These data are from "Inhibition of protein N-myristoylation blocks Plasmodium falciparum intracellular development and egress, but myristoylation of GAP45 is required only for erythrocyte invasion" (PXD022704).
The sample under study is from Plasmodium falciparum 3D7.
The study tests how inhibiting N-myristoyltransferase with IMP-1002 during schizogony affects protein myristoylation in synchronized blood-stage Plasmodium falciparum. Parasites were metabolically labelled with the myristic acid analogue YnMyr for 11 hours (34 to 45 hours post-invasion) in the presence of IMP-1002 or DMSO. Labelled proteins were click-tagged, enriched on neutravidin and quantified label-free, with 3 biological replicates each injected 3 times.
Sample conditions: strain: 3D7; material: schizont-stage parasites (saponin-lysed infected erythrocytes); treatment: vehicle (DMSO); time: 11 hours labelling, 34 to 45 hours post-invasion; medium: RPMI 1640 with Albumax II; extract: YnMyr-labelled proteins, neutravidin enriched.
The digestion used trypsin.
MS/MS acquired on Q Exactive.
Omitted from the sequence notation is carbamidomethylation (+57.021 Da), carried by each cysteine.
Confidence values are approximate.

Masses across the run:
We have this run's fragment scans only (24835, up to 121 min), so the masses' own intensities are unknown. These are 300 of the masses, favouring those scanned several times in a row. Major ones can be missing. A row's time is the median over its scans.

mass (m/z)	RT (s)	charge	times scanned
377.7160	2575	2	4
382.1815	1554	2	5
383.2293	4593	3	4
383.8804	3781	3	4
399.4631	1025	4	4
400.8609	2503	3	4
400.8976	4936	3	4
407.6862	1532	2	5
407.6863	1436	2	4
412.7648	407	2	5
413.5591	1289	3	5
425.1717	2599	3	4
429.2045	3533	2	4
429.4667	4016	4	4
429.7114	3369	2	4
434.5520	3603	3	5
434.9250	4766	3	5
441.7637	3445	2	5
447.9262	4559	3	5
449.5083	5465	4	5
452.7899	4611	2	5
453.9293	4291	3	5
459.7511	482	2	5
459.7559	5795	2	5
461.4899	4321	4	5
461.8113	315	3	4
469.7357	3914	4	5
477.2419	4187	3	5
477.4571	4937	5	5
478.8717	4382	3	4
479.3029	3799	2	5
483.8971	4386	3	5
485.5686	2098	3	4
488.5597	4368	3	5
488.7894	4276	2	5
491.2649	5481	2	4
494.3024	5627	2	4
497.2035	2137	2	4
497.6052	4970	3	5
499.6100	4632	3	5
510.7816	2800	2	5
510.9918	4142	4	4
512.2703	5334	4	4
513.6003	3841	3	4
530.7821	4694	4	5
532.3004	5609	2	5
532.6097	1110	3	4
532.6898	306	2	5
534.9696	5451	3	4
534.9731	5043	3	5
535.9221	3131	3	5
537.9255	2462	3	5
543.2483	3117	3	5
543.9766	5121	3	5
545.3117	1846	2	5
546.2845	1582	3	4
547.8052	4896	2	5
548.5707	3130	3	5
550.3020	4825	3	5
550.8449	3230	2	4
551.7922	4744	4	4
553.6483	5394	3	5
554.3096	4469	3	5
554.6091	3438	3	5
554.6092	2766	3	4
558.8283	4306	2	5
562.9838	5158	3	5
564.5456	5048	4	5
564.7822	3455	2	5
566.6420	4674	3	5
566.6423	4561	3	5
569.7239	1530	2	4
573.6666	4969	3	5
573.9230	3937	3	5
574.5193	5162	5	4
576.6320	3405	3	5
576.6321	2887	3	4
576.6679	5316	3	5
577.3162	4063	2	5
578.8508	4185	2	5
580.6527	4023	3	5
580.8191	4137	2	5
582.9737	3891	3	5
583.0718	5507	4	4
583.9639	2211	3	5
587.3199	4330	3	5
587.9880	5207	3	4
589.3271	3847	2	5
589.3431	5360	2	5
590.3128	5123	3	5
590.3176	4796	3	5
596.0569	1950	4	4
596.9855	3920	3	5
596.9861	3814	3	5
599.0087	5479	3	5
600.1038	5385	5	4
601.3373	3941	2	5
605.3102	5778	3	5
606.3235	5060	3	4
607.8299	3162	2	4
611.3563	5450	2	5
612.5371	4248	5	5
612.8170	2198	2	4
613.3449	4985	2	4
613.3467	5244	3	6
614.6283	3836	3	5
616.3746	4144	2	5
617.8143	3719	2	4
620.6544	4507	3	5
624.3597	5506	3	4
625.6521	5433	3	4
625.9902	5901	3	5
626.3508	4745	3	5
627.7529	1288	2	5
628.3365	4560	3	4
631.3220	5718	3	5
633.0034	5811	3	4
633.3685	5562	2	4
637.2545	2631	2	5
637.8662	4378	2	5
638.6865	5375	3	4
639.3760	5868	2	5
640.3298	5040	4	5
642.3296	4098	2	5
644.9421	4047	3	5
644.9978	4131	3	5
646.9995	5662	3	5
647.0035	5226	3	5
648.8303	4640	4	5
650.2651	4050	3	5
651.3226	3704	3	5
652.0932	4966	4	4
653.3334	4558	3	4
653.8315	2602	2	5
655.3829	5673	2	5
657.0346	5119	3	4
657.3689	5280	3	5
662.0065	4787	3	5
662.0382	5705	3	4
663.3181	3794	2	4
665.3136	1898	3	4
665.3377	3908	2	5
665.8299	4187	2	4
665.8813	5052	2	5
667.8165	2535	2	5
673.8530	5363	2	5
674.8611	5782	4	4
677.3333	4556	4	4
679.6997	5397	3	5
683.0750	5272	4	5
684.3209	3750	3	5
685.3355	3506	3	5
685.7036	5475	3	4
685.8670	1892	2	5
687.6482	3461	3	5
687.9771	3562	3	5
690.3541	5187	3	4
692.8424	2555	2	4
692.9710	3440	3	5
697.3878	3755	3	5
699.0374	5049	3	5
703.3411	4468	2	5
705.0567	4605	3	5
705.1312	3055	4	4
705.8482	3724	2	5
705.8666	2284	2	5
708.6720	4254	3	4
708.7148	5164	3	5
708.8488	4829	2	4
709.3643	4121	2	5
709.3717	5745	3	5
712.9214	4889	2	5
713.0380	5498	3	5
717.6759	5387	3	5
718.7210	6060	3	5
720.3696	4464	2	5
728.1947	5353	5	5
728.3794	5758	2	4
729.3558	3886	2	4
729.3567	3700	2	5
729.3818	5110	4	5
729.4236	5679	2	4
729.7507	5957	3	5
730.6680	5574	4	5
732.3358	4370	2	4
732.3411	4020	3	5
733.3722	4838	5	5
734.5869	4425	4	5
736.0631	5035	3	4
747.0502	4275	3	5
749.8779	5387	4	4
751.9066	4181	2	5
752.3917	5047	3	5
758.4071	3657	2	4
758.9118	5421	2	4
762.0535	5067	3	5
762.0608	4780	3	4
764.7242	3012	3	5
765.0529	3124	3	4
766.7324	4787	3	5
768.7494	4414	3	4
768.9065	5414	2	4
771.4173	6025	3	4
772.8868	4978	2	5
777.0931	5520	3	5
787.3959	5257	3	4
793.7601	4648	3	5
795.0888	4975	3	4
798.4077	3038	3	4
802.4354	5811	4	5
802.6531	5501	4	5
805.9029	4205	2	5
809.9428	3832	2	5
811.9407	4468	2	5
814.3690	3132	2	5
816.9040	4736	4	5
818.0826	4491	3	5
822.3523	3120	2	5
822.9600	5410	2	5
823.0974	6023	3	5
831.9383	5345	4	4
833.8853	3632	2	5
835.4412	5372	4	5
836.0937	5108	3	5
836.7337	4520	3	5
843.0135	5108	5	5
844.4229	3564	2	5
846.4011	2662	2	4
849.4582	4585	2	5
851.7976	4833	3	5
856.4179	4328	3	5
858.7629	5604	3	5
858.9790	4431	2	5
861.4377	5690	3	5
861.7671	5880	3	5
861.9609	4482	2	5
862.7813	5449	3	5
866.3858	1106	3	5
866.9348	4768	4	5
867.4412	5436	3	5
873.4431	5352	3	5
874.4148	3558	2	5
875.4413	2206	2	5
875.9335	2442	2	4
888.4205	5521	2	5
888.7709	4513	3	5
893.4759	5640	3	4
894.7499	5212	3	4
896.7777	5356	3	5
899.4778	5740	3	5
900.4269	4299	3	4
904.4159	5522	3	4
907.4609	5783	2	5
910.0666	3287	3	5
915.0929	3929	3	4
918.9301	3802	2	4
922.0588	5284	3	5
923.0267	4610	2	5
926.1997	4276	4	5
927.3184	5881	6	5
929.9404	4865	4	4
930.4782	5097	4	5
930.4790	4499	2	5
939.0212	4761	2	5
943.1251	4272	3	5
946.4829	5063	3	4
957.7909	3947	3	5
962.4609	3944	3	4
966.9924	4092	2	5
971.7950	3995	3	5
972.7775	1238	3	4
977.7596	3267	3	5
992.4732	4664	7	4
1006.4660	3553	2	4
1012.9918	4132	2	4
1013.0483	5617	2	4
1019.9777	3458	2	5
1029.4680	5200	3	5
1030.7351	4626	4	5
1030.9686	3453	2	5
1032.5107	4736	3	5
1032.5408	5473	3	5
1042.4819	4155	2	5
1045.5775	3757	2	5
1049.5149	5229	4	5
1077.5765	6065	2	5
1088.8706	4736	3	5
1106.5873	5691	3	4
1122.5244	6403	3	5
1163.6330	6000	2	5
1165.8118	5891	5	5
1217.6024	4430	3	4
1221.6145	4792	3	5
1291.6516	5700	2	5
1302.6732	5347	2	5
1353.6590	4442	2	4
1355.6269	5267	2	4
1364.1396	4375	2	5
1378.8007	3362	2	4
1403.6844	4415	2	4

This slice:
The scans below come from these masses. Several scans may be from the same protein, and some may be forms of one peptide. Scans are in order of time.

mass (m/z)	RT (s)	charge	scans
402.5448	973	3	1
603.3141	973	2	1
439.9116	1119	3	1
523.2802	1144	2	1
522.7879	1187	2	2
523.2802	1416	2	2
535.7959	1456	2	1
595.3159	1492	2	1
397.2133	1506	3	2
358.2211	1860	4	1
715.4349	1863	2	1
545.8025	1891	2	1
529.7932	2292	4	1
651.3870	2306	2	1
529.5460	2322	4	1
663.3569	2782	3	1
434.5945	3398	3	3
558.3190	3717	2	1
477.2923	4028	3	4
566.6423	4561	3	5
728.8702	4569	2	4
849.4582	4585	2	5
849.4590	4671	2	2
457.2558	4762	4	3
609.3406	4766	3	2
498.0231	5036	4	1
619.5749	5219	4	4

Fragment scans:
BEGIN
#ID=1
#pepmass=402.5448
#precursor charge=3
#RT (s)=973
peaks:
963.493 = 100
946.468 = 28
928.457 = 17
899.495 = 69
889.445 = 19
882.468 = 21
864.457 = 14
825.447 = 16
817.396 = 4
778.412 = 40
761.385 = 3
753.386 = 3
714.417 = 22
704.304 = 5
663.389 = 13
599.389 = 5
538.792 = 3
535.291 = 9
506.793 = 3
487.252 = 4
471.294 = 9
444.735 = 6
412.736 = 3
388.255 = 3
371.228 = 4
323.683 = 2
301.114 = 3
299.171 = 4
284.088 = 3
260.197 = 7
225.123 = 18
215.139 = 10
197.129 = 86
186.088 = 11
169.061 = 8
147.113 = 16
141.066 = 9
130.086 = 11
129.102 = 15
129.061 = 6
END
Call: ELGQDKM(+15.99)QIK - 99%
Source protein: Merozoite surface protein 1 (MSP1, Q8I0U8)
Peak annotations:
129.102	y1-H2O
130.086	y1-NH3
147.113	y1
186.088	int(GQ)
215.139	a2
225.123	b2-H2O
260.197	y2
299.171	int(LGQ)
301.114	int(GQD)
323.683	y5-NH3(2+)
371.228	y3-NH3
388.255	y3
444.735	y7-H2O(2+)
471.294	y4-CH4SO
506.793	y9-CH4SO(2+)
535.291	y4
538.792	y9(2+)
599.389	y5-CH4SO
663.389	y5
714.417	y6-CH4SO
761.385	y6-NH3
778.412	y6
889.445	y7-NH3
899.495	y8-CH4SO
946.468	y8-NH3
963.493	y8

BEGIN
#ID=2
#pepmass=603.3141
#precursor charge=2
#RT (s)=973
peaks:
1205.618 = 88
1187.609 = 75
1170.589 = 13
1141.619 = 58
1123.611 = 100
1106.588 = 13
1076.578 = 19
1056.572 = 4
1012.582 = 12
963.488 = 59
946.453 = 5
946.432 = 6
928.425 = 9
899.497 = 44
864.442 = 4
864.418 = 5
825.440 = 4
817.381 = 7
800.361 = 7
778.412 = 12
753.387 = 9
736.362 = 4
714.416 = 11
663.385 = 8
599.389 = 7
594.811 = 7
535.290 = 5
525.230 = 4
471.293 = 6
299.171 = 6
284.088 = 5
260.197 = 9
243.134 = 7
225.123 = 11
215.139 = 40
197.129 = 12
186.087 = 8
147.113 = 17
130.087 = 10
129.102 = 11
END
Same neutral mass as scan 1, in a different charge state and at about the same time. Recurring here: that scan's y1, y2, y4, y5, y6 and y8.
Call: ELGQDKM(+15.99)QIK - 99%
Source protein: Merozoite surface protein 1 (MSP1, Q8I0U8)
Peak annotations:
129.102	y1-H2O
130.087	y1-NH3
147.113	y1
215.139	a2
225.123	b2-H2O
243.134	b2
260.197	y2
299.171	int(LGQ)
471.293	y4-CH4SO
525.230	b5-H2O
535.290	y4
599.389	y5-CH4SO
663.385	y5
714.416	y6-CH4SO
778.412	y6
800.361	b7-H2O
899.497	y8-CH4SO
928.425	b8-H2O
946.432	b8
963.488	y8
1012.582	y9-CH4SO
1076.578	y9
1205.618	p

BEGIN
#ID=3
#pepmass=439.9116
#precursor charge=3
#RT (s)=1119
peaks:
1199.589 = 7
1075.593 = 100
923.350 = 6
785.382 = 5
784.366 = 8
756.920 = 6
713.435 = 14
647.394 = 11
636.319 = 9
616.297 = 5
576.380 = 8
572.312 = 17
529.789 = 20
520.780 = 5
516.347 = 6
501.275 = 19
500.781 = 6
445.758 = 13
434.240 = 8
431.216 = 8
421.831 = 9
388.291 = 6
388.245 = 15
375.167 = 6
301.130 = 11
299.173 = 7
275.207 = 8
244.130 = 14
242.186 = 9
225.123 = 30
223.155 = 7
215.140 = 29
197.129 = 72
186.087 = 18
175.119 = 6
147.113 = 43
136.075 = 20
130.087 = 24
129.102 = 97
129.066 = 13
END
Compared with scan 2, the neutral mass is about 112.10 Da heavier. The peaks in common include that scan's y1. Moved by the same mass: that scan's y4 to 647.394 (y5 here), y8 to 1075.593 (y9 here).
Call: ELGQDKMQIKK - 99%
Source protein: Merozoite surface protein 1 (MSP1, Q8I0U8)
Peak annotations:
129.102	y1-H2O
130.087	y1-NH3
147.113	y1
186.087	int(GQ)
215.140	a2
225.123	b2-H2O
242.186	int(IK)
244.130	int(DK)
275.207	y2
299.173	int(LGQ)
375.167	int(DKM)
388.245	y6(2+)
388.291	y3
434.240	p-NH3(3+)
445.758	y7(2+)
500.781	y8-H2O(2+)
501.275	y8-NH3(2+)
516.347	y4
529.789	y9-NH3(2+)
647.394	y5
784.366	b7-H2O
1075.593	y9

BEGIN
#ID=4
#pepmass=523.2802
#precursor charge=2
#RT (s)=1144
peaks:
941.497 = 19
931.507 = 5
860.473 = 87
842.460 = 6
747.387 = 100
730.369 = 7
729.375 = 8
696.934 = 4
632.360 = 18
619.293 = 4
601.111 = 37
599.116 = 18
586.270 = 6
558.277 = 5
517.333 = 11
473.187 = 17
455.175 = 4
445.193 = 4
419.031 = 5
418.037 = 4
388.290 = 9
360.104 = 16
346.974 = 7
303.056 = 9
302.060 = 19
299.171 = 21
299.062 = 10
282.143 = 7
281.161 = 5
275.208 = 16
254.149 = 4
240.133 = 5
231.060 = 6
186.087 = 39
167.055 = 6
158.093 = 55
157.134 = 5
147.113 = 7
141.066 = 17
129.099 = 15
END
Call: NALN(+0.98)DEIKK - 99%
Source protein: Merozoite surface protein 1 (MSP1, Q8I0U8)
Peak annotations:
147.113	y1
158.093	a2
186.087	b2
231.060	int(N(+0.98)D)
275.208	y2
281.161	b3-H2O
282.143	b3-NH3
299.171	b3
360.104	int(N(+0.98)DE)
388.290	y3
473.187	int(LN(+0.98)DE)
517.333	y4
632.360	y5
729.375	y6-H2O
747.387	y6
842.460	y7-H2O
860.473	y7
931.507	y8

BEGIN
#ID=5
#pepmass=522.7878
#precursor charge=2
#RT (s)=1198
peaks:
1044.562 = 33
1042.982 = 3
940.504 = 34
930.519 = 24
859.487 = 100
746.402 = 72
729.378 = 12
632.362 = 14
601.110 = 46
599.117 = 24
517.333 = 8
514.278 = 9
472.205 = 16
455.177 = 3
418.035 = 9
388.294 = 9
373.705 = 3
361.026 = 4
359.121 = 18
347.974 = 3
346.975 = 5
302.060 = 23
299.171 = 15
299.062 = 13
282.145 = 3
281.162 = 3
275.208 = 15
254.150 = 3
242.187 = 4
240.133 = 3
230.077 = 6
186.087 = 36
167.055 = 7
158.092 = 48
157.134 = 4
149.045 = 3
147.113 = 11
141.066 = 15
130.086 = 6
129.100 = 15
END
Compared with scan 4, the neutral mass is about 0.98 Da lighter. Recurring here: scan 4's b2, b3, y1, y2, y3, y4 and y5. Moved by the same mass: scan 4's y6 to 746.402, y7 to 859.487, y8 to 930.519.
Call: NALNDEIKK - 99%
Source protein: Merozoite surface protein 1 (MSP1, Q8I0U8)
Peak annotations:
130.086	y1-NH3
147.113	y1
158.092	a2
186.087	b2
230.077	int(ND)
242.187	int(IK)
275.208	y2
281.162	b3-H2O
282.145	b3-NH3
299.171	b3
359.121	int(NDE)
373.705	y6(2+)
388.294	y3
472.205	int(LNDE)
514.278	p-NH3(2+)
517.333	y4
632.362	y5
729.378	y6-NH3
746.402	y6
859.487	y7
930.519	y8
1044.562	p

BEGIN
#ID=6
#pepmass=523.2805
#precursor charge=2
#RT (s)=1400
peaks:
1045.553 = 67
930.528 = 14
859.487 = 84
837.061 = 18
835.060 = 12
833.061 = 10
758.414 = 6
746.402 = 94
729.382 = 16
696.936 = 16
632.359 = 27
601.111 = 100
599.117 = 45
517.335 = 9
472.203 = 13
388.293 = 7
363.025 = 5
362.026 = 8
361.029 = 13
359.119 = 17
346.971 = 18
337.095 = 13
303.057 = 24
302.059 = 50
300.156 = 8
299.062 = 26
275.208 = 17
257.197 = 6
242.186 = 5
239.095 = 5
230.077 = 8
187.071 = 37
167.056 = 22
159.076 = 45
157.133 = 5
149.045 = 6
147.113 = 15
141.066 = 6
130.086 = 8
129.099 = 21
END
The same precursor as scan 4, but 4 min later. A modification may sit on another residue here, which would move the fragments between the two sites. The peaks in common include scan 4's y1, y2, y3, y4 and y5.
Call: N(+0.98)ALNDEIKK - 98%
Source protein: Merozoite surface protein 1 (MSP1, Q8I0U8)
Peak annotations:
130.086	y1-NH3
147.113	y1
159.076	a2
187.071	b2
230.077	int(ND)
242.186	int(IK)
257.197	y2-H2O
275.208	y2
300.156	b3
359.119	int(NDE)
388.293	y3
472.203	int(LNDE)
517.335	y4
632.359	y5
729.382	y6-NH3
746.402	y6
859.487	y7
930.528	y8
1045.553	p

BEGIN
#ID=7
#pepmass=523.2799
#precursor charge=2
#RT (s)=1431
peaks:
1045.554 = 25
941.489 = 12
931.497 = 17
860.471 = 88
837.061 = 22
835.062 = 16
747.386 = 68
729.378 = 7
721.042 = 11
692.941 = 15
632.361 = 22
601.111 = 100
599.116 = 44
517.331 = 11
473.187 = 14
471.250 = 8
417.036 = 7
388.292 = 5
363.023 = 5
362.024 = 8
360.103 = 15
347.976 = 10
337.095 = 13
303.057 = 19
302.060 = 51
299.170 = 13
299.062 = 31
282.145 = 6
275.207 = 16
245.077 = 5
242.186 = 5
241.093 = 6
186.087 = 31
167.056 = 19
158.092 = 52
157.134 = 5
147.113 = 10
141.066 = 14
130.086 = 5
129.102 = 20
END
The same precursor as scan 4, but 5 min later. Recurring here: scan 4's b3, y1, y2, y3, y4, y5, y6 and y7.
Call: NALN(+0.98)DEIKK - 99%
Source protein: Merozoite surface protein 1 (MSP1, Q8I0U8)
Peak annotations:
129.102	y1-H2O
130.086	y1-NH3
147.113	y1
158.092	a2
186.087	b2
242.186	int(IK)
245.077	int(DE)
275.207	y2
282.145	b3-NH3
299.170	b3
360.103	int(N(+0.98)DE)
388.292	y3
473.187	int(LN(+0.98)DE)
517.331	y4
632.361	y5
729.378	y6-H2O
747.386	y6
860.471	y7
1045.554	p

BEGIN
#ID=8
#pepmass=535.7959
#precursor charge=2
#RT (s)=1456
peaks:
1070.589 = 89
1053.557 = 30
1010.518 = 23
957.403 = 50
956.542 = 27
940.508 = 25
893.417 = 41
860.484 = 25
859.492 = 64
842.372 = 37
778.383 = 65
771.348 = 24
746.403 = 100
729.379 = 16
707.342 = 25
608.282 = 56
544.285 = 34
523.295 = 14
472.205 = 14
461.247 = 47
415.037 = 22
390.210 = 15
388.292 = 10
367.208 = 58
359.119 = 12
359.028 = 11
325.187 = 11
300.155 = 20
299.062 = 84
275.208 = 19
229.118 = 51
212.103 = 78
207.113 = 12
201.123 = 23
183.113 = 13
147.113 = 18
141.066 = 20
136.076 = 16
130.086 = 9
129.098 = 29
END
Compared with scan 5, the neutral mass is about 26.02 Da heavier. The peaks in common include that scan's y1, y2, y3, y6 and y7. Moved by the same mass: scan 5's b2 to 212.103, b3 to 325.187.
Call: (+26.02)-NALNDEIKK - 80%; or something unlisted - 20%
Source protein: Merozoite surface protein 1 (MSP1, Q8I0U8), if the peptide is right
Peak annotations:
130.086	y1-NH3
141.066	b1
147.113	y1
212.103	b2
275.208	y2
325.187	b3
359.119	int(NDE)
388.292	y3
472.205	int(LNDE)
729.379	y6-NH3
746.403	y6
859.492	y7
1070.589	p

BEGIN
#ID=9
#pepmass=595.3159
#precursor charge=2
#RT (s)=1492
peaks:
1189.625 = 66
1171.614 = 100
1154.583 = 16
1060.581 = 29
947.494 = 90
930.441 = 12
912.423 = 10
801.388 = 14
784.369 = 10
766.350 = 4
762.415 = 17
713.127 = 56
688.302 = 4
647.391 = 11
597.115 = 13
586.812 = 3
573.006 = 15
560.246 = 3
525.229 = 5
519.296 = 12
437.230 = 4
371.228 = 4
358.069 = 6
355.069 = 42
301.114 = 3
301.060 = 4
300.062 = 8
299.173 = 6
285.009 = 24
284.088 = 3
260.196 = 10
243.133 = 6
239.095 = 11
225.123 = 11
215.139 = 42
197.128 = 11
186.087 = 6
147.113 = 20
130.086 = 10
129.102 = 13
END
Against scan 1, this peptide measures about 16.00 Da lighter. Recurring here: scan 1's y1 and y2. Moved by the same mass: scan 1's y4 to 519.296, y5 to 647.391, y6 to 762.415, y8 to 947.494.
Call: ELGQDKMQIK - 99%
Source protein: Merozoite surface protein 1 (MSP1, Q8I0U8)
Peak annotations:
129.102	y1-H2O
130.086	y1-NH3
147.113	y1
186.087	int(GQ)
215.139	a2
225.123	b2-H2O
243.133	b2
260.196	y2
299.173	int(LGQ)
301.114	int(GQD)
371.228	y3-NH3
437.230	y7-NH3(2+)
519.296	y4
525.229	b5-H2O
647.391	y5
762.415	y6
784.369	b7-H2O
912.423	b8-H2O
930.441	b8
947.494	y8
1060.581	y9
1189.625	p

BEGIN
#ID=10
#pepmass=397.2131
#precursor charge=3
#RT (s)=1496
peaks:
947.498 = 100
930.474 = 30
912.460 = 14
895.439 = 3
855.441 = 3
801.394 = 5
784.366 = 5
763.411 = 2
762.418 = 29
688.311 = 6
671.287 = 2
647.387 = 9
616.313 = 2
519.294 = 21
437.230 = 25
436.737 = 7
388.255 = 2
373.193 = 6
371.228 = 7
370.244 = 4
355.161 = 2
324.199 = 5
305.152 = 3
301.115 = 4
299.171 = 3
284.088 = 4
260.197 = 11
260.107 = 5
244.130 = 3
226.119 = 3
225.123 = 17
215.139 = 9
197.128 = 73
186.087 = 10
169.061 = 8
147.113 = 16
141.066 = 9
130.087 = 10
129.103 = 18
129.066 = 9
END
Same neutral mass as scan 9, in a different charge state and at about the same time. The peaks in common include scan 9's y1, y2, y4, y5, y6 and y8.
Call: ELGQDKMQIK - 99%
Source protein: Merozoite surface protein 1 (MSP1, Q8I0U8)
Peak annotations:
129.103	y1-H2O
130.087	y1-NH3
147.113	y1
186.087	int(GQ)
215.139	a2
225.123	b2-H2O
244.130	int(DK)
260.107	int(MQ)
260.197	y2
299.171	int(LGQ)
301.115	int(GQD)
324.199	y5(2+)
370.244	y3-H2O
371.228	y3-NH3
373.193	int(MQI)
388.255	y3
436.737	y7-H2O(2+)
437.230	y7-NH3(2+)
519.294	y4
647.387	y5
762.418	y6
784.366	b7-H2O
930.474	y8-NH3
947.498	y8

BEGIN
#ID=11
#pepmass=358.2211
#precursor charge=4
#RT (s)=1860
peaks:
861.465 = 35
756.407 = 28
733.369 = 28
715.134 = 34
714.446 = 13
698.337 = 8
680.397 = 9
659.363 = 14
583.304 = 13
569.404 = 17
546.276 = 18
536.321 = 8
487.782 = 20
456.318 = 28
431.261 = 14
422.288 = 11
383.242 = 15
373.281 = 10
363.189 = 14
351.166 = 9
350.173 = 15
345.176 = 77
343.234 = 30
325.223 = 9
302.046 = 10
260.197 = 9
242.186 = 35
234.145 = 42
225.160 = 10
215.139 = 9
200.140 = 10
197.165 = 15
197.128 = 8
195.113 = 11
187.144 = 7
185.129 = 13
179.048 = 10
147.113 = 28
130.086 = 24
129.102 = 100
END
Call: KLTLLKEQLESK - 99%
Source protein: Merozoite surface protein 1 (MSP1, Q8I0U8)
Peak annotations:
129.102	y1-H2O
130.086	y1-NH3
147.113	y1
187.144	int(LT-CO)
197.128	int(LT-H2O)
215.139	int(LT)
225.160	b2-NH3
234.145	y2
242.186	b2
325.223	b3-H2O
343.234	b3
345.176	y3-H2O
363.189	y3
456.318	b4
487.782	y8(2+)
569.404	b5
733.369	y6
861.465	y7

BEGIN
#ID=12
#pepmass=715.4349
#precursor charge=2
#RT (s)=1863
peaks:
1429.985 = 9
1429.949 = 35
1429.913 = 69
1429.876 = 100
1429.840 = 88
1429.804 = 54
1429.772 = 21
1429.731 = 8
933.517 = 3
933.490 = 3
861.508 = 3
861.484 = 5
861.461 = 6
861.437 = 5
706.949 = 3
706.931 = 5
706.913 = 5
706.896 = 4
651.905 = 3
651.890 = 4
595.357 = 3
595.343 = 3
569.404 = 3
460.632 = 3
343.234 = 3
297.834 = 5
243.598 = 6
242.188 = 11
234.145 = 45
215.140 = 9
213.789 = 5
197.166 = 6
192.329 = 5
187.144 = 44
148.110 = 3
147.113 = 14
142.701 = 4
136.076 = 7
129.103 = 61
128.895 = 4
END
Same neutral mass as scan 11, in a different charge state and at about the same time. The peaks in common include that scan's b2, b3, b5, y1 and y2.
Call: KLTLLKEQLESK - 90%
Source protein: Merozoite surface protein 1 (MSP1, Q8I0U8)
Peak annotations:
129.103	y1-H2O
147.113	y1
234.145	y2
242.188	b2
343.234	b3
569.404	b5

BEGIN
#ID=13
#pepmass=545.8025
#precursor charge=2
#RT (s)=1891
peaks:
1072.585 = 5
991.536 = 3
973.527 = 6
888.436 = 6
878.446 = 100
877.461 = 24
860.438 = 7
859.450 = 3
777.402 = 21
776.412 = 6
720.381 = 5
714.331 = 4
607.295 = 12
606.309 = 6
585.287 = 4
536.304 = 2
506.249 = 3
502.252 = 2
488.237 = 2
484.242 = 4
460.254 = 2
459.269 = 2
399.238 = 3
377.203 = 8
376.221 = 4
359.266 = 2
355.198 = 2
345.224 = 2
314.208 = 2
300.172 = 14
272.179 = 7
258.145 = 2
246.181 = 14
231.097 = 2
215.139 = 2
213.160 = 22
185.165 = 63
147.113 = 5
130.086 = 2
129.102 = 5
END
Call: VITGLTETQ(+0.98)K - 95%
Source protein: Merozoite surface protein 1 (MSP1, Q8I0U8)
Peak annotations:
129.102	y1-H2O
130.086	y1-NH3
147.113	y1
185.165	a2
213.160	b2
215.139	int(IT)
231.097	int(TE)
258.145	y2-H2O
314.208	b3
377.203	y3
488.237	y4-H2O
506.249	y4
607.295	y5
720.381	y6
777.402	y7
860.438	y8-H2O
878.446	y8
973.527	y9-H2O
991.536	y9

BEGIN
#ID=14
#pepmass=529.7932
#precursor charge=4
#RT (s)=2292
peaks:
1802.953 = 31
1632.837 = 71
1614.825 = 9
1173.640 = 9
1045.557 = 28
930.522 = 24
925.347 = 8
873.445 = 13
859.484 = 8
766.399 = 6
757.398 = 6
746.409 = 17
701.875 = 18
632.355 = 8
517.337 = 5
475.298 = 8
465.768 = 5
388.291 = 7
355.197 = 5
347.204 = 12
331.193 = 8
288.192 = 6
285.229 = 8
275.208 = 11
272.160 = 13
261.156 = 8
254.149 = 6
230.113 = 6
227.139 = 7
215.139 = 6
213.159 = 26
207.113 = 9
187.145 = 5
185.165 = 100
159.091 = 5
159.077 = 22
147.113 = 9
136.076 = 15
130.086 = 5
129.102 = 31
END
Against scan 13, the neutral mass is about 1025.55 Da heavier. The peaks in common include that scan's b2 and y1. Shifted by that mass: scan 13's y5 to 1632.837 (y14 here), y7 to 1802.953 (y16 here).
Call: VITGLTETQKN(+0.98)ALNDEIKK - 99%
Source protein: Merozoite surface protein 1 (MSP1, Q8I0U8)
Peak annotations:
129.102	y1-H2O
130.086	y1-NH3
147.113	y1
159.077	int(TG)
185.165	a2
187.145	int(IT-CO)
213.159	b2
215.139	int(IT)
230.113	int(TQ)
254.149	int(ITG-H2O)
272.160	int(ITG)
275.208	y2
388.291	y3
465.768	y8(2+)
517.337	y4
632.355	y5
701.875	y12(2+)
746.409	y6
757.398	y13-H2O(2+)
766.399	y13(2+)
859.484	y7
930.522	y8
1045.557	y9
1173.640	y10
1614.825	y14-H2O
1632.837	y14
1802.953	y16

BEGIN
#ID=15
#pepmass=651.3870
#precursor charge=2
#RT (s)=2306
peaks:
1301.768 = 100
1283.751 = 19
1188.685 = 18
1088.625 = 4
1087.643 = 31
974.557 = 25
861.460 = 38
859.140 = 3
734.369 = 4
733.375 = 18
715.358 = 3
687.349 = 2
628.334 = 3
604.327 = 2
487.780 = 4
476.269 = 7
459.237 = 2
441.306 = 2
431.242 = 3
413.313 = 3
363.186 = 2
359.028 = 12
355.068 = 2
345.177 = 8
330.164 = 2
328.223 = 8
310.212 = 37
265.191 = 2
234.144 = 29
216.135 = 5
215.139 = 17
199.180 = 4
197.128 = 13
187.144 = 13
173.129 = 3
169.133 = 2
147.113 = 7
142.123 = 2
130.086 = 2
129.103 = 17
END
Relative to scan 12, the neutral mass is about 128.10 Da lighter. Recurring here: scan 12's y1 and y2. Moved by the same mass: scan 12's b3 to 215.139 (b2 here), b5 to 441.306 (b4 here).
Call: LTLLKEQLESK - 99%
Source protein: Merozoite surface protein 1 (MSP1, Q8I0U8)
Peak annotations:
129.103	y1-H2O
130.086	y1-NH3
147.113	y1
187.144	a2
197.128	b2-H2O
215.139	b2
216.135	y2-H2O
234.144	y2
310.212	b3-H2O
328.223	b3
330.164	int(LES)
345.177	y3-H2O
363.186	y3
413.313	a4
431.242	y7(2+)
441.306	b4
459.237	y4-NH3
476.269	y4
487.780	y8(2+)
604.327	y5
715.358	y6-H2O
733.375	y6
861.460	y7
974.557	y8
1087.643	y9
1188.685	y10
1301.768	p

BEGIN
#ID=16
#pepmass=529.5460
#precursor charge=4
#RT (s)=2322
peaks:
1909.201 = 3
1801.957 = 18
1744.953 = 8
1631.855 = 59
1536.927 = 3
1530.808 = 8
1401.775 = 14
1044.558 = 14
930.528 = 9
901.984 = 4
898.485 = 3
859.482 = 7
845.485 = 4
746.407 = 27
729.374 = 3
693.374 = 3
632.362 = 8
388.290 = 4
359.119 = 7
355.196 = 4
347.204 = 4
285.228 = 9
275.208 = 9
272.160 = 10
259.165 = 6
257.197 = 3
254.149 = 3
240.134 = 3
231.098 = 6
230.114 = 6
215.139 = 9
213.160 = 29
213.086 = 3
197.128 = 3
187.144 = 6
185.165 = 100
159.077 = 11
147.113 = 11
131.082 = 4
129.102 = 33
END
Relative to scan 14, the neutral mass is about 0.99 Da lighter. Recurring here: that scan's b2, y1, y2, y3, y5, y6, y7 and y8. Shifted by that mass: scan 14's y9 to 1044.558, y14 to 1631.855, y16 to 1801.957.
Call: VITGLTETQKNALNDEIKK - 99%
Source protein: Merozoite surface protein 1 (MSP1, Q8I0U8)
Peak annotations:
129.102	y1-H2O
131.082	int(TG-CO)
147.113	y1
159.077	int(TG)
185.165	a2
187.144	int(IT-CO)
197.128	int(IT-H2O)
213.086	int(TE-H2O)
213.160	b2
215.139	int(IT)
230.114	int(TQ)
231.098	int(TE)
254.149	int(ITG-H2O)
257.197	y2-H2O
272.160	int(ITG)
275.208	y2
359.119	int(NDE)
388.290	y3
632.362	y5
729.374	y6-NH3
746.407	y6
859.482	y7
930.528	y8
1044.558	y9
1401.775	y12
1530.808	y13
1631.855	y14
1744.953	y15
1801.957	y16

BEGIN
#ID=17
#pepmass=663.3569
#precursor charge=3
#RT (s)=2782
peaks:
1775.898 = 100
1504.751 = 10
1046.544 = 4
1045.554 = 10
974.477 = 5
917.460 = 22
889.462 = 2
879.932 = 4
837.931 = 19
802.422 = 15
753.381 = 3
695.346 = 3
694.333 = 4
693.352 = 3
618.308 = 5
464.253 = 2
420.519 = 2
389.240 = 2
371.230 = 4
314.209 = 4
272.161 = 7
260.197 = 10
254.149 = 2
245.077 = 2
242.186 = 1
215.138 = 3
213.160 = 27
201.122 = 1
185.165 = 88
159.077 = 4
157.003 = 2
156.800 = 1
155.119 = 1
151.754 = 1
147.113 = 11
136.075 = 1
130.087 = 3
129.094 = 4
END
Relative to scan 14, this peptide measures about 128.09 Da lighter. Shared peaks include scan 14's b2 and y1. Shifted by that mass: that scan's y3 to 260.197 (y2 here), y4 to 389.240 (y3 here), y6 to 618.308 (y5 here), y9 to 917.460 (y8 here), y10 to 1045.554 (y9 here).
Call: VITGLTETQKN(+0.98)ALNDEIK - 98%
Source protein: Merozoite surface protein 1 (MSP1, Q8I0U8)
Peak annotations:
130.087	y1-NH3
147.113	y1
159.077	int(TG)
185.165	a2
213.160	b2
215.138	int(IT)
242.186	y2-H2O
245.077	int(DE)
254.149	int(ITG-H2O)
260.197	y2
272.161	int(ITG)
314.209	b3
371.230	b4
389.240	y3
618.308	y5
693.352	y12-H2O(2+)
837.931	y15(2+)
917.460	y8
1045.554	y9
1504.751	y13
1775.898	y16

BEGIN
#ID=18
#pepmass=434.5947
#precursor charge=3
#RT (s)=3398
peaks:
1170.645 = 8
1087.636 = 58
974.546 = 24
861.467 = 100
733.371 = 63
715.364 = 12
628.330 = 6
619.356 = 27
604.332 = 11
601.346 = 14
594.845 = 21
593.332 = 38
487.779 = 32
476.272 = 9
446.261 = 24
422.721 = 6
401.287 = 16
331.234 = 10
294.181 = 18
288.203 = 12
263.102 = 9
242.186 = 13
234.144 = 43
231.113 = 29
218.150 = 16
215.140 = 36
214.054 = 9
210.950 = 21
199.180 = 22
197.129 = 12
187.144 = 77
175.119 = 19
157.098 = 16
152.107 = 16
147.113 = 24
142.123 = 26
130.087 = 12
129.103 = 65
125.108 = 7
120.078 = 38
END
Same neutral mass as scan 15, at another charge, but 18 min later. Shared peaks include scan 15's y2, y4, y5, y6, y7, y8, y8(2+) and y9.
Call: LTLLKEQLESK - 99%
Source protein: Merozoite surface protein 1 (MSP1, Q8I0U8)
Peak annotations:
129.103	y1-H2O
130.087	y1-NH3
147.113	y1
187.144	a2
197.129	b2-H2O
215.140	b2
234.144	y2
242.186	int(LK)
422.721	y7-NH3(2+)
476.272	y4
487.779	y8(2+)
594.845	y10(2+)
604.332	y5
715.364	y6-H2O
733.371	y6
861.467	y7
974.546	y8
1087.636	y9

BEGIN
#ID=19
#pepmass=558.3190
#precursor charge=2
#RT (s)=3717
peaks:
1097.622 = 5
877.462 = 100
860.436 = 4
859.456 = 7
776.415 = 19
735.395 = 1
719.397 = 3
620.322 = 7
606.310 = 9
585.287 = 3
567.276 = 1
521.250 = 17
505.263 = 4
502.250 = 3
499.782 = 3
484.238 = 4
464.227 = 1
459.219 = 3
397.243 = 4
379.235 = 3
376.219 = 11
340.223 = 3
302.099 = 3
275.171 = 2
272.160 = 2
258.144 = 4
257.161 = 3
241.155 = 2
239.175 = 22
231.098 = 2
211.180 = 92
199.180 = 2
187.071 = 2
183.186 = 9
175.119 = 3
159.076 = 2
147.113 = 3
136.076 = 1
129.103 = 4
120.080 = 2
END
Call: (+26.02)-VITGLTETQK - 70%; or something unlisted - 30%
Source protein: Merozoite surface protein 1 (MSP1, Q8I0U8), if the peptide is right
Peak annotations:
129.103	y1-H2O
147.113	y1
159.076	int(TG)
211.180	a2
231.098	int(TE)
239.175	b2
257.161	y2-H2O
258.144	y2-NH3
272.160	int(ITG)
275.171	y2
340.223	b3
376.219	y3
379.235	b4-H2O
397.243	b4
505.263	y4
606.310	y5
719.397	y6
776.415	y7
859.456	y8-H2O
860.436	y8-NH3
877.462	y8

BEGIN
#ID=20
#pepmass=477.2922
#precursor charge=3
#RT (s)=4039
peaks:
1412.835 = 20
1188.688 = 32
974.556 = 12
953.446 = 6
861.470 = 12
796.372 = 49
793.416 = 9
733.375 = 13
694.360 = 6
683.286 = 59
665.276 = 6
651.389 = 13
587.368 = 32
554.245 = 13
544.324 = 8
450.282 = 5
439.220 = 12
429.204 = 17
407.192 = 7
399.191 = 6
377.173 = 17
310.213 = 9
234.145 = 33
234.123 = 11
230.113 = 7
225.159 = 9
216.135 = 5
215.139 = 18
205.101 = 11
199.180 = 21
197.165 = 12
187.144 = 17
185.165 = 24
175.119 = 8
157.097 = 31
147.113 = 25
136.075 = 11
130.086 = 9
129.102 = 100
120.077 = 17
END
Same neutral mass as scan 11, at another charge, but 36 min later. Recurring here: scan 11's y1, y2, y6 and y7.
Call: KLTLLKEQLESK - 99%
Source protein: Merozoite surface protein 1 (MSP1, Q8I0U8)
Peak annotations:
129.102	y1-H2O
130.086	y1-NH3
147.113	y1
216.135	y2-H2O
225.159	b2-NH3
234.145	y2
544.324	y9(2+)
651.389	y11(2+)
733.375	y6
861.470	y7
974.556	y8
1188.688	y10

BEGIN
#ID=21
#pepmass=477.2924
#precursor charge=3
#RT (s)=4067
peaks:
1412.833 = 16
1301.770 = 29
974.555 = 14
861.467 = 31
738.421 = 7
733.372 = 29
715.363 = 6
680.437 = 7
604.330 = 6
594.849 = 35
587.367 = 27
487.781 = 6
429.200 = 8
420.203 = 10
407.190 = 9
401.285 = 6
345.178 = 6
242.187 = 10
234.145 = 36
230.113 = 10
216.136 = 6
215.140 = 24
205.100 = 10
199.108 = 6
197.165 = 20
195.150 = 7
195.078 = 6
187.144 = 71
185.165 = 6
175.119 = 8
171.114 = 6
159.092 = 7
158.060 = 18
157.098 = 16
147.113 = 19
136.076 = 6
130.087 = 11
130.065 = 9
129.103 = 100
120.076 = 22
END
The same neutral mass as scan 11, at another charge, but 37 min later. Recurring here: scan 11's b2, y1, y2, y6, y7 and y8(2+).
Call: KLTLLKEQLESK - 99%
Source protein: Merozoite surface protein 1 (MSP1, Q8I0U8)
Peak annotations:
129.103	y1-H2O
130.087	y1-NH3
147.113	y1
216.136	y2-H2O
234.145	y2
242.187	b2
345.178	y3-H2O
487.781	y8(2+)
594.849	y10(2+)
604.330	y5
715.363	y6-H2O
733.372	y6
861.467	y7
974.555	y8
1301.770	y11

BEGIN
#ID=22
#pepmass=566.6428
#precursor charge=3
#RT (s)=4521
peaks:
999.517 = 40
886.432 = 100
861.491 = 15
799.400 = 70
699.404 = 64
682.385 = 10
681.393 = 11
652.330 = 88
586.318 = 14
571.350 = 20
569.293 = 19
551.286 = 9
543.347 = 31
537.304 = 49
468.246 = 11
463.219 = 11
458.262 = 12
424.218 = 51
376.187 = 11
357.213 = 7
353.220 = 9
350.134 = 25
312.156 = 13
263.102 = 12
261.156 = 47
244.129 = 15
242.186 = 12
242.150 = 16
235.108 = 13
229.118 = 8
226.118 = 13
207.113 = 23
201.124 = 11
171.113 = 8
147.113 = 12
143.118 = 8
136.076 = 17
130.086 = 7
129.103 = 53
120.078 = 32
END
Call: LKDTLQLSFDLYNK - 99%
Source protein: Merozoite surface protein 1 (MSP1, Q8I0U8)
Peak annotations:
129.103	y1-H2O
130.086	y1-NH3
136.076	immonium Y
147.113	y1
201.124	int(LS)
207.113	int(SF-CO)
229.118	int(DL)
235.108	int(SF)
242.150	int(LQ)
242.186	b2
244.129	y2-NH3
261.156	y2
263.102	int(FD)
350.134	int(SFD)
357.213	b3
376.187	int(FDL)
424.218	y3
458.262	b4
463.219	int(LSFD)
537.304	y4
543.347	a5
571.350	b5
652.330	y5
681.393	b6-H2O
682.385	b6-NH3
699.404	b6
799.400	y6
886.432	y7
999.517	y8

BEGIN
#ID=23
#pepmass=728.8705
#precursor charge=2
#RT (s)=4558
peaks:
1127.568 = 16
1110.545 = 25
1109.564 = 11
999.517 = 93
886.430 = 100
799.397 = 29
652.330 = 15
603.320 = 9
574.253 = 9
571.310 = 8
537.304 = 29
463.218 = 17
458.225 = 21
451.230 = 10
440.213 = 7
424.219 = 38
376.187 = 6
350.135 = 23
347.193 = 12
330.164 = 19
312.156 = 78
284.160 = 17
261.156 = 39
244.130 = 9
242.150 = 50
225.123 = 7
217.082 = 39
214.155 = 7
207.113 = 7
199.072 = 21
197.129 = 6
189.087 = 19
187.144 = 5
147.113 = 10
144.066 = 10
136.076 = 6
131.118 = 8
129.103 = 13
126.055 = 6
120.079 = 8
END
Compared with scan 22, this peptide measures about 241.18 Da lighter. The peaks in common include that scan's y1, y2, y3, y4, y5, y6, y7 and y8. Shifted by that mass: that scan's b4 to 217.082 (b2 here), b5 to 330.164 (b3 here), b6 to 458.225 (b4 here).
Call: DTLQLSFDLYNK - 99%
Source protein: Merozoite surface protein 1 (MSP1, Q8I0U8)
Peak annotations:
120.079	immonium F
129.103	y1-H2O
136.076	immonium Y
147.113	y1
189.087	a2
199.072	b2-H2O
214.155	int(LQ-CO)
217.082	b2
242.150	int(LQ)
244.130	y2-NH3
261.156	y2
312.156	b3-H2O
330.164	b3
350.135	int(SFD)
376.187	int(FDL)
424.219	y3
440.213	b4-H2O
458.225	b4
463.218	int(LSFD)
537.304	y4
571.310	b5
652.330	y5
799.397	y6
886.430	y7
999.517	y8
1109.564	y9-H2O
1110.545	y9-NH3
1127.568	y9

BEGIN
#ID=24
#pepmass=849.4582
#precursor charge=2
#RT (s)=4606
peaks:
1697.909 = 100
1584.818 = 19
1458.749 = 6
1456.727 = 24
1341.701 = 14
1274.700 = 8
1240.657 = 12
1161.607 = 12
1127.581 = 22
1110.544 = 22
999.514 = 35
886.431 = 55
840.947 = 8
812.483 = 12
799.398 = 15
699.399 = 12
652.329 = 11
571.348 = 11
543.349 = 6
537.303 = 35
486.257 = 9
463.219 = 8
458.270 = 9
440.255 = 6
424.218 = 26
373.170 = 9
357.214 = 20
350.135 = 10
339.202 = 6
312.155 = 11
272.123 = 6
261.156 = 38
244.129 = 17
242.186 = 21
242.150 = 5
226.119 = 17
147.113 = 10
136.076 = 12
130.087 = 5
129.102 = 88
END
Same neutral mass as scan 22, at another charge. The peaks in common include scan 22's y1, y2, y3, y4, y5, y6, y7 and y8.
Call: LKDTLQLSFDLYNK - 99%
Source protein: Merozoite surface protein 1 (MSP1, Q8I0U8)
Peak annotations:
129.102	y1-H2O
130.087	y1-NH3
136.076	immonium Y
147.113	y1
242.150	int(LQ)
242.186	b2
244.129	y2-NH3
261.156	y2
339.202	b3-H2O
350.135	int(SFD)
357.214	b3
424.218	y3
440.255	b4-H2O
463.219	int(LSFD)
537.303	y4
543.349	a5
571.348	b5
652.329	y5
699.399	b6
799.398	y6
812.483	b7
840.947	p-NH3(2+)
886.431	y7
999.514	y8
1110.544	y9-NH3
1127.581	y9
1161.607	b10
1240.657	y10
1274.700	b11
1341.701	y11
1456.727	y12
1584.818	y13
1697.909	p

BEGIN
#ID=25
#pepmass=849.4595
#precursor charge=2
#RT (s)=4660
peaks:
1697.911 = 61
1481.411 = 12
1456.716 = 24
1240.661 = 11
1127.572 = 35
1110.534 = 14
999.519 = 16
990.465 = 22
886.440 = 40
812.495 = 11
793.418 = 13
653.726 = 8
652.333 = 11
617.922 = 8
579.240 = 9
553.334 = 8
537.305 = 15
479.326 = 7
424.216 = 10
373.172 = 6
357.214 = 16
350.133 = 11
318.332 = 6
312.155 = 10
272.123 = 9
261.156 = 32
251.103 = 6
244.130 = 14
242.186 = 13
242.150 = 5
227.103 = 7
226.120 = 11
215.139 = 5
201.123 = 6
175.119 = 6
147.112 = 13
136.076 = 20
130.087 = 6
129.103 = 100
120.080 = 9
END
Same neutral mass as scan 22, in a different charge state, but 2 min later. Recurring here: that scan's b3, y1, y2, y3, y4, y5, y7 and y8.
Call: LKDTLQLSFDLYNK - 99%
Source protein: Merozoite surface protein 1 (MSP1, Q8I0U8)
Peak annotations:
120.080	immonium F
129.103	y1-H2O
130.087	y1-NH3
136.076	immonium Y
147.112	y1
201.123	int(LS)
215.139	int(TL)
242.150	int(LQ)
242.186	b2
244.130	y2-NH3
261.156	y2
350.133	int(SFD)
357.214	b3
424.216	y3
537.305	y4
553.334	b5-H2O
652.333	y5
812.495	b7
886.440	y7
999.519	y8
1110.534	y9-NH3
1127.572	y9
1240.661	y10
1456.716	y12
1697.911	p

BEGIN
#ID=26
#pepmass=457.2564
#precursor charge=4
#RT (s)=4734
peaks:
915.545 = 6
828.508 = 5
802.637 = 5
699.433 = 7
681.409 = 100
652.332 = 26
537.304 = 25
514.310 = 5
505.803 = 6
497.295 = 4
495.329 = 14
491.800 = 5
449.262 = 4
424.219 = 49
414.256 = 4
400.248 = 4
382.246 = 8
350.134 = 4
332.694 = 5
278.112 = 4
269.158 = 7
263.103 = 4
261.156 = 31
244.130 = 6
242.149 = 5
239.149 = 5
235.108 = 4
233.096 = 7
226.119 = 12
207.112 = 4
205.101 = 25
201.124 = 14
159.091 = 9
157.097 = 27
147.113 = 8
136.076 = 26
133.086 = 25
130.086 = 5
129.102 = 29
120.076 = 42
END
Against scan 22, this peptide measures about 128.09 Da heavier. The peaks in common include that scan's y1, y2, y3, y4 and y5.
Call: KLKDTLQLSFDLYNK - 99%
Source protein: Merozoite surface protein 1 (MSP1, Q8I0U8)
Peak annotations:
129.102	y1-H2O
130.086	y1-NH3
136.076	immonium Y
147.113	y1
244.130	y2-NH3
261.156	y2
269.158	y4(2+)
350.134	int(SFD)
414.256	b7(2+)
424.219	y3
505.803	b9-NH3(2+)
514.310	b9(2+)
537.304	y4
652.332	y5

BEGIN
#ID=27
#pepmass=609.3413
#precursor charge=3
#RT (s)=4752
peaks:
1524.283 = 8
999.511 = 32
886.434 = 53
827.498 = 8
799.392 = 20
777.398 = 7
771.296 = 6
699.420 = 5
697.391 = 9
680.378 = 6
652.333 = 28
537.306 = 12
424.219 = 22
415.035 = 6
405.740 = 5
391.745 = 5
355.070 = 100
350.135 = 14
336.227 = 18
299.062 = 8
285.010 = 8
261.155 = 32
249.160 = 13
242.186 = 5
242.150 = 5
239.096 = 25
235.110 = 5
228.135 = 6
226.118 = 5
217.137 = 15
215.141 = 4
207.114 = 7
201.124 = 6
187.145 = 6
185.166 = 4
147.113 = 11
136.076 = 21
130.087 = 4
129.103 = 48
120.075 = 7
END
The same neutral mass as scan 26, at another charge and at about the same time. The peaks in common include scan 26's y1, y2, y3, y4 and y5.
Call: KLKDTLQLSFDLYNK - 99%
Source protein: Merozoite surface protein 1 (MSP1, Q8I0U8)
Peak annotations:
129.103	y1-H2O
130.087	y1-NH3
136.076	immonium Y
147.113	y1
187.145	int(TL-CO)
201.124	int(LS)
207.114	int(SF-CO)
215.141	int(TL)
235.110	int(SF)
242.150	int(LQ)
242.186	b2
261.155	y2
350.135	int(SFD)
405.740	b7-NH3(2+)
424.219	y3
537.306	y4
652.333	y5
799.392	y6
827.498	b7
886.434	y7
999.511	y8

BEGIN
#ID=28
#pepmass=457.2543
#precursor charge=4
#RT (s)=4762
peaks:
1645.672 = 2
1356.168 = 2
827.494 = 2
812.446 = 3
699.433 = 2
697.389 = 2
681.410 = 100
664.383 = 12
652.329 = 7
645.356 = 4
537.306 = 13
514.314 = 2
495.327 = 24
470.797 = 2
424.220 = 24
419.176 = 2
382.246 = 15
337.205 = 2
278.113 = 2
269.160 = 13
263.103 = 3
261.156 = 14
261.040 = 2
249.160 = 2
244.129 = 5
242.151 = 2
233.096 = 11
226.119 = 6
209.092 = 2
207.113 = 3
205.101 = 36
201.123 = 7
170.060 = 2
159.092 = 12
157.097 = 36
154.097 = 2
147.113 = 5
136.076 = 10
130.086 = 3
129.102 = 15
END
Same precursor as scan 26 and at about the same time. Shared peaks include scan 26's b9(2+), y1, y2, y3, y4, y4(2+) and y5.
Call: KLKDTLQLSFDLYNK - 90%
Source protein: Merozoite surface protein 1 (MSP1, Q8I0U8)
Peak annotations:
129.102	y1-H2O
130.086	y1-NH3
136.076	immonium Y
147.113	y1
244.129	y2-NH3
261.156	y2
269.160	y4(2+)
424.220	y3
470.797	b8(2+)
514.314	b9(2+)
537.306	y4
645.356	b11(2+)
652.329	y5
699.433	b6
827.494	b7

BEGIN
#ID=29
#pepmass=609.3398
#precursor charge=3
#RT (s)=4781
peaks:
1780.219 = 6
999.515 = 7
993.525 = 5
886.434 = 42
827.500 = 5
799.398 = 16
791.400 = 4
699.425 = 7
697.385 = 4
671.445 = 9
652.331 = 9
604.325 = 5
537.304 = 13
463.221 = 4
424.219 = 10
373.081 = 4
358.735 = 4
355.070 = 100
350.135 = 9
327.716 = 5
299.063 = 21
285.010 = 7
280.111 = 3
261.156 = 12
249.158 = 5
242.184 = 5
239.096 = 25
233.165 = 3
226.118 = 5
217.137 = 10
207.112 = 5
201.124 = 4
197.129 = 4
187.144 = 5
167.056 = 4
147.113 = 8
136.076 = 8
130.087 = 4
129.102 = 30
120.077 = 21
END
Same neutral mass as scan 26, at another charge. Recurring here: scan 26's y1, y2, y3, y4 and y5.
Call: KLKDTLQLSFDLYNK - 99%
Source protein: Merozoite surface protein 1 (MSP1, Q8I0U8)
Peak annotations:
129.102	y1-H2O
130.087	y1-NH3
136.076	immonium Y
147.113	y1
242.184	b2
261.156	y2
350.135	int(SFD)
424.219	y3
463.221	int(LSFD)
537.304	y4
652.331	y5
799.398	y6
827.500	b7
886.434	y7
999.515	y8

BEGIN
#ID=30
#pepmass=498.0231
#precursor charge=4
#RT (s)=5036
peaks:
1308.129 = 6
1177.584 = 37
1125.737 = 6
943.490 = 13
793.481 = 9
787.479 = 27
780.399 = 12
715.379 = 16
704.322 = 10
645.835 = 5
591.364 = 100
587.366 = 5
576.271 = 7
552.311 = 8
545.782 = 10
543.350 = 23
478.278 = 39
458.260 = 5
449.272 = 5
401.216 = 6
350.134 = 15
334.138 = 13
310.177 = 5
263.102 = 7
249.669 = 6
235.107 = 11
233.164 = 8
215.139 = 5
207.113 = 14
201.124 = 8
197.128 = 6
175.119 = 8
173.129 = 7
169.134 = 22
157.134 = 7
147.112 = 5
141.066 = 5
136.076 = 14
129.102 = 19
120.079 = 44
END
Relative to scan 22, this peptide measures about 291.16 Da heavier. Shared peaks include scan 22's b4 and y1. Shifted by that mass: that scan's y2 to 552.311 (y4 here), y3 to 715.379 (y5 here), y5 to 943.490 (y7 here), y7 to 1177.584 (y9 here).
Call: LKDTLQLSFDLYNKYK - 99%
Source protein: Merozoite surface protein 1 (MSP1, Q8I0U8)
Peak annotations:
120.079	immonium F
129.102	y1-H2O
136.076	immonium Y
147.112	y1
310.177	y2
350.134	int(SFD)
458.260	b4
545.782	y8(2+)
552.311	y4
645.835	y10(2+)
715.379	y5
943.490	y7
1177.584	y9
Likely co-fragmented peptide: ADFLEQPVLGFVR, 3+, precursor 497.61. Ions: y1 175.119, b3 334.138, y4 478.278, y5 591.364, b6 704.322, y7 787.479

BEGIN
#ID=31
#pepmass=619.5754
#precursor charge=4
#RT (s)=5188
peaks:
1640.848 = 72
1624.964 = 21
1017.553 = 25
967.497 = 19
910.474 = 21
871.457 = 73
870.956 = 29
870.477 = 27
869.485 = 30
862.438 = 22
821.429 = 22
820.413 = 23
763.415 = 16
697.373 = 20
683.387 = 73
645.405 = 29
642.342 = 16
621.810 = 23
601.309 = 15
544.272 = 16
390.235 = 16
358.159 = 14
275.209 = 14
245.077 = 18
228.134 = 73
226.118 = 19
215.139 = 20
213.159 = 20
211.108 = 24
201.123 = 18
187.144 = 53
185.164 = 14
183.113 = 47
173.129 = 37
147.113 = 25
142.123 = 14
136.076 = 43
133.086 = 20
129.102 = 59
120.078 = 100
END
Call: LNSLNNPHN(+0.98)VLQNFSVFFNKK - 35%; or LNSLNNPHNVLQN(+0.98)FSVFFNKK - 15%; or LNSLNNPHNVLQNFSVFFN(+0.98)KK - 10%; or LNSLNNPHNVLQ(+0.98)NFSVFFNKK - 10%; or something unlisted - 30%
The doubt is over which residue is modified.
Source protein: Merozoite surface protein 1 (MSP1, Q8I0U8), if the peptide is right
Peak annotations (first sequence):
120.078	immonium F
129.102	y1-H2O
147.113	y1
211.108	b2-NH3
228.134	b2
275.209	y2
683.387	y5
869.485	y7
910.474	y15(2+)
967.497	y16(2+)

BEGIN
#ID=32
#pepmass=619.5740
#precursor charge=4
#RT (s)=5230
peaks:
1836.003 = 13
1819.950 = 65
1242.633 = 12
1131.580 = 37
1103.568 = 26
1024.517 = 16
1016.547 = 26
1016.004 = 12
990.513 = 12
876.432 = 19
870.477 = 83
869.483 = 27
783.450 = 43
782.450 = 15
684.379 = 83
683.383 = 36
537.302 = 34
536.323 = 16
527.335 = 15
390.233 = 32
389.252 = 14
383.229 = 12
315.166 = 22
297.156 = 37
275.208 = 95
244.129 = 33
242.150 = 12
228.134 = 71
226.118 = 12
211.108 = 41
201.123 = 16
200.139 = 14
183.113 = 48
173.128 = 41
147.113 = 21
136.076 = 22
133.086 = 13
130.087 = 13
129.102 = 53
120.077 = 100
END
Call: LNSLNNPHNVLQN(+0.98)FSVFFNKK - 70%; or LNSLNNPHNVLQNFSVFFN(+0.98)KK - 30%
The doubt is over which residue is modified.
Source protein: Merozoite surface protein 1 (MSP1, Q8I0U8)
Peak annotations (first sequence):
129.102	y1-H2O
130.087	y1-NH3
147.113	y1
173.128	int(SL-CO)
183.113	int(SL-H2O)
200.139	a2
201.123	int(SL)
211.108	b2-NH3
228.134	b2
242.150	int(LQ)
275.208	y2
297.156	b3-H2O
315.166	b3
389.252	y3
536.323	y4
683.383	y5
782.450	y6
869.483	y7
1016.004	y17-NH3(2+)
1016.547	y8
1024.517	y17(2+)
1103.568	b10
1131.580	y9
1242.633	y10-NH3
1819.950	y15

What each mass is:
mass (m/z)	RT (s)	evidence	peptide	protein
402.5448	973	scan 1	ELGQDKM(+15.99)QIK	MSP1
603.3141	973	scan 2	ELGQDKM(+15.99)QIK	MSP1
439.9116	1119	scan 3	ELGQDKMQIKK	MSP1
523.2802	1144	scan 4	NALN(+0.98)DEIKK	MSP1
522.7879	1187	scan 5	NALNDEIKK	MSP1
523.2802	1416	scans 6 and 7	NALN(+0.98)DEIKK	MSP1
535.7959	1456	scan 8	(+26.02)-NALNDEIKK (uncertain)	MSP1, if the peptide is right
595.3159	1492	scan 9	ELGQDKMQIK	MSP1
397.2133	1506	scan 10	ELGQDKMQIK	MSP1
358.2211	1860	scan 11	KLTLLKEQLESK	MSP1
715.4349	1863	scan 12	KLTLLKEQLESK	MSP1
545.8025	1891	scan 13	VITGLTETQ(+0.98)K	MSP1
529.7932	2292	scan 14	VITGLTETQKN(+0.98)ALNDEIKK	MSP1
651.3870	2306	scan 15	LTLLKEQLESK	MSP1
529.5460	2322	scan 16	VITGLTETQKNALNDEIKK	MSP1
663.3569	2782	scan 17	VITGLTETQKN(+0.98)ALNDEIK	MSP1
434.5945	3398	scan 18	LTLLKEQLESK	MSP1
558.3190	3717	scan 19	(+26.02)-VITGLTETQK (uncertain)	MSP1, if the peptide is right
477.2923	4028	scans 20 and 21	KLTLLKEQLESK	MSP1
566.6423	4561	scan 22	LKDTLQLSFDLYNK	MSP1
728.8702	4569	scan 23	DTLQLSFDLYNK	MSP1
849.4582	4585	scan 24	LKDTLQLSFDLYNK	MSP1
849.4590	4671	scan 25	LKDTLQLSFDLYNK	MSP1
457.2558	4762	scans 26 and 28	KLKDTLQLSFDLYNK	MSP1
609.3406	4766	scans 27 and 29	KLKDTLQLSFDLYNK	MSP1
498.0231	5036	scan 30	LKDTLQLSFDLYNKYK	MSP1
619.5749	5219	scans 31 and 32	LNSLNNPHNVLQN(+0.98)FSVFFNKK (site uncertain)	MSP1

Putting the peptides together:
- Scans 1, 2, 3, 4, 5, 6, 7, 9, 10, 11, 12, 13, 14, 15, 16, 17, 18, 20, 21, 22, 23, 24, 25, 26, 27, 28, 29, 30 and 32: 13 peptides of Merozoite surface protein 1 (MSP1, Q8I0U8). These scans cover residues 1028-1062 and 1074-1116 of its 1720 residues. Scans 8, 19 and 31 may belong here too.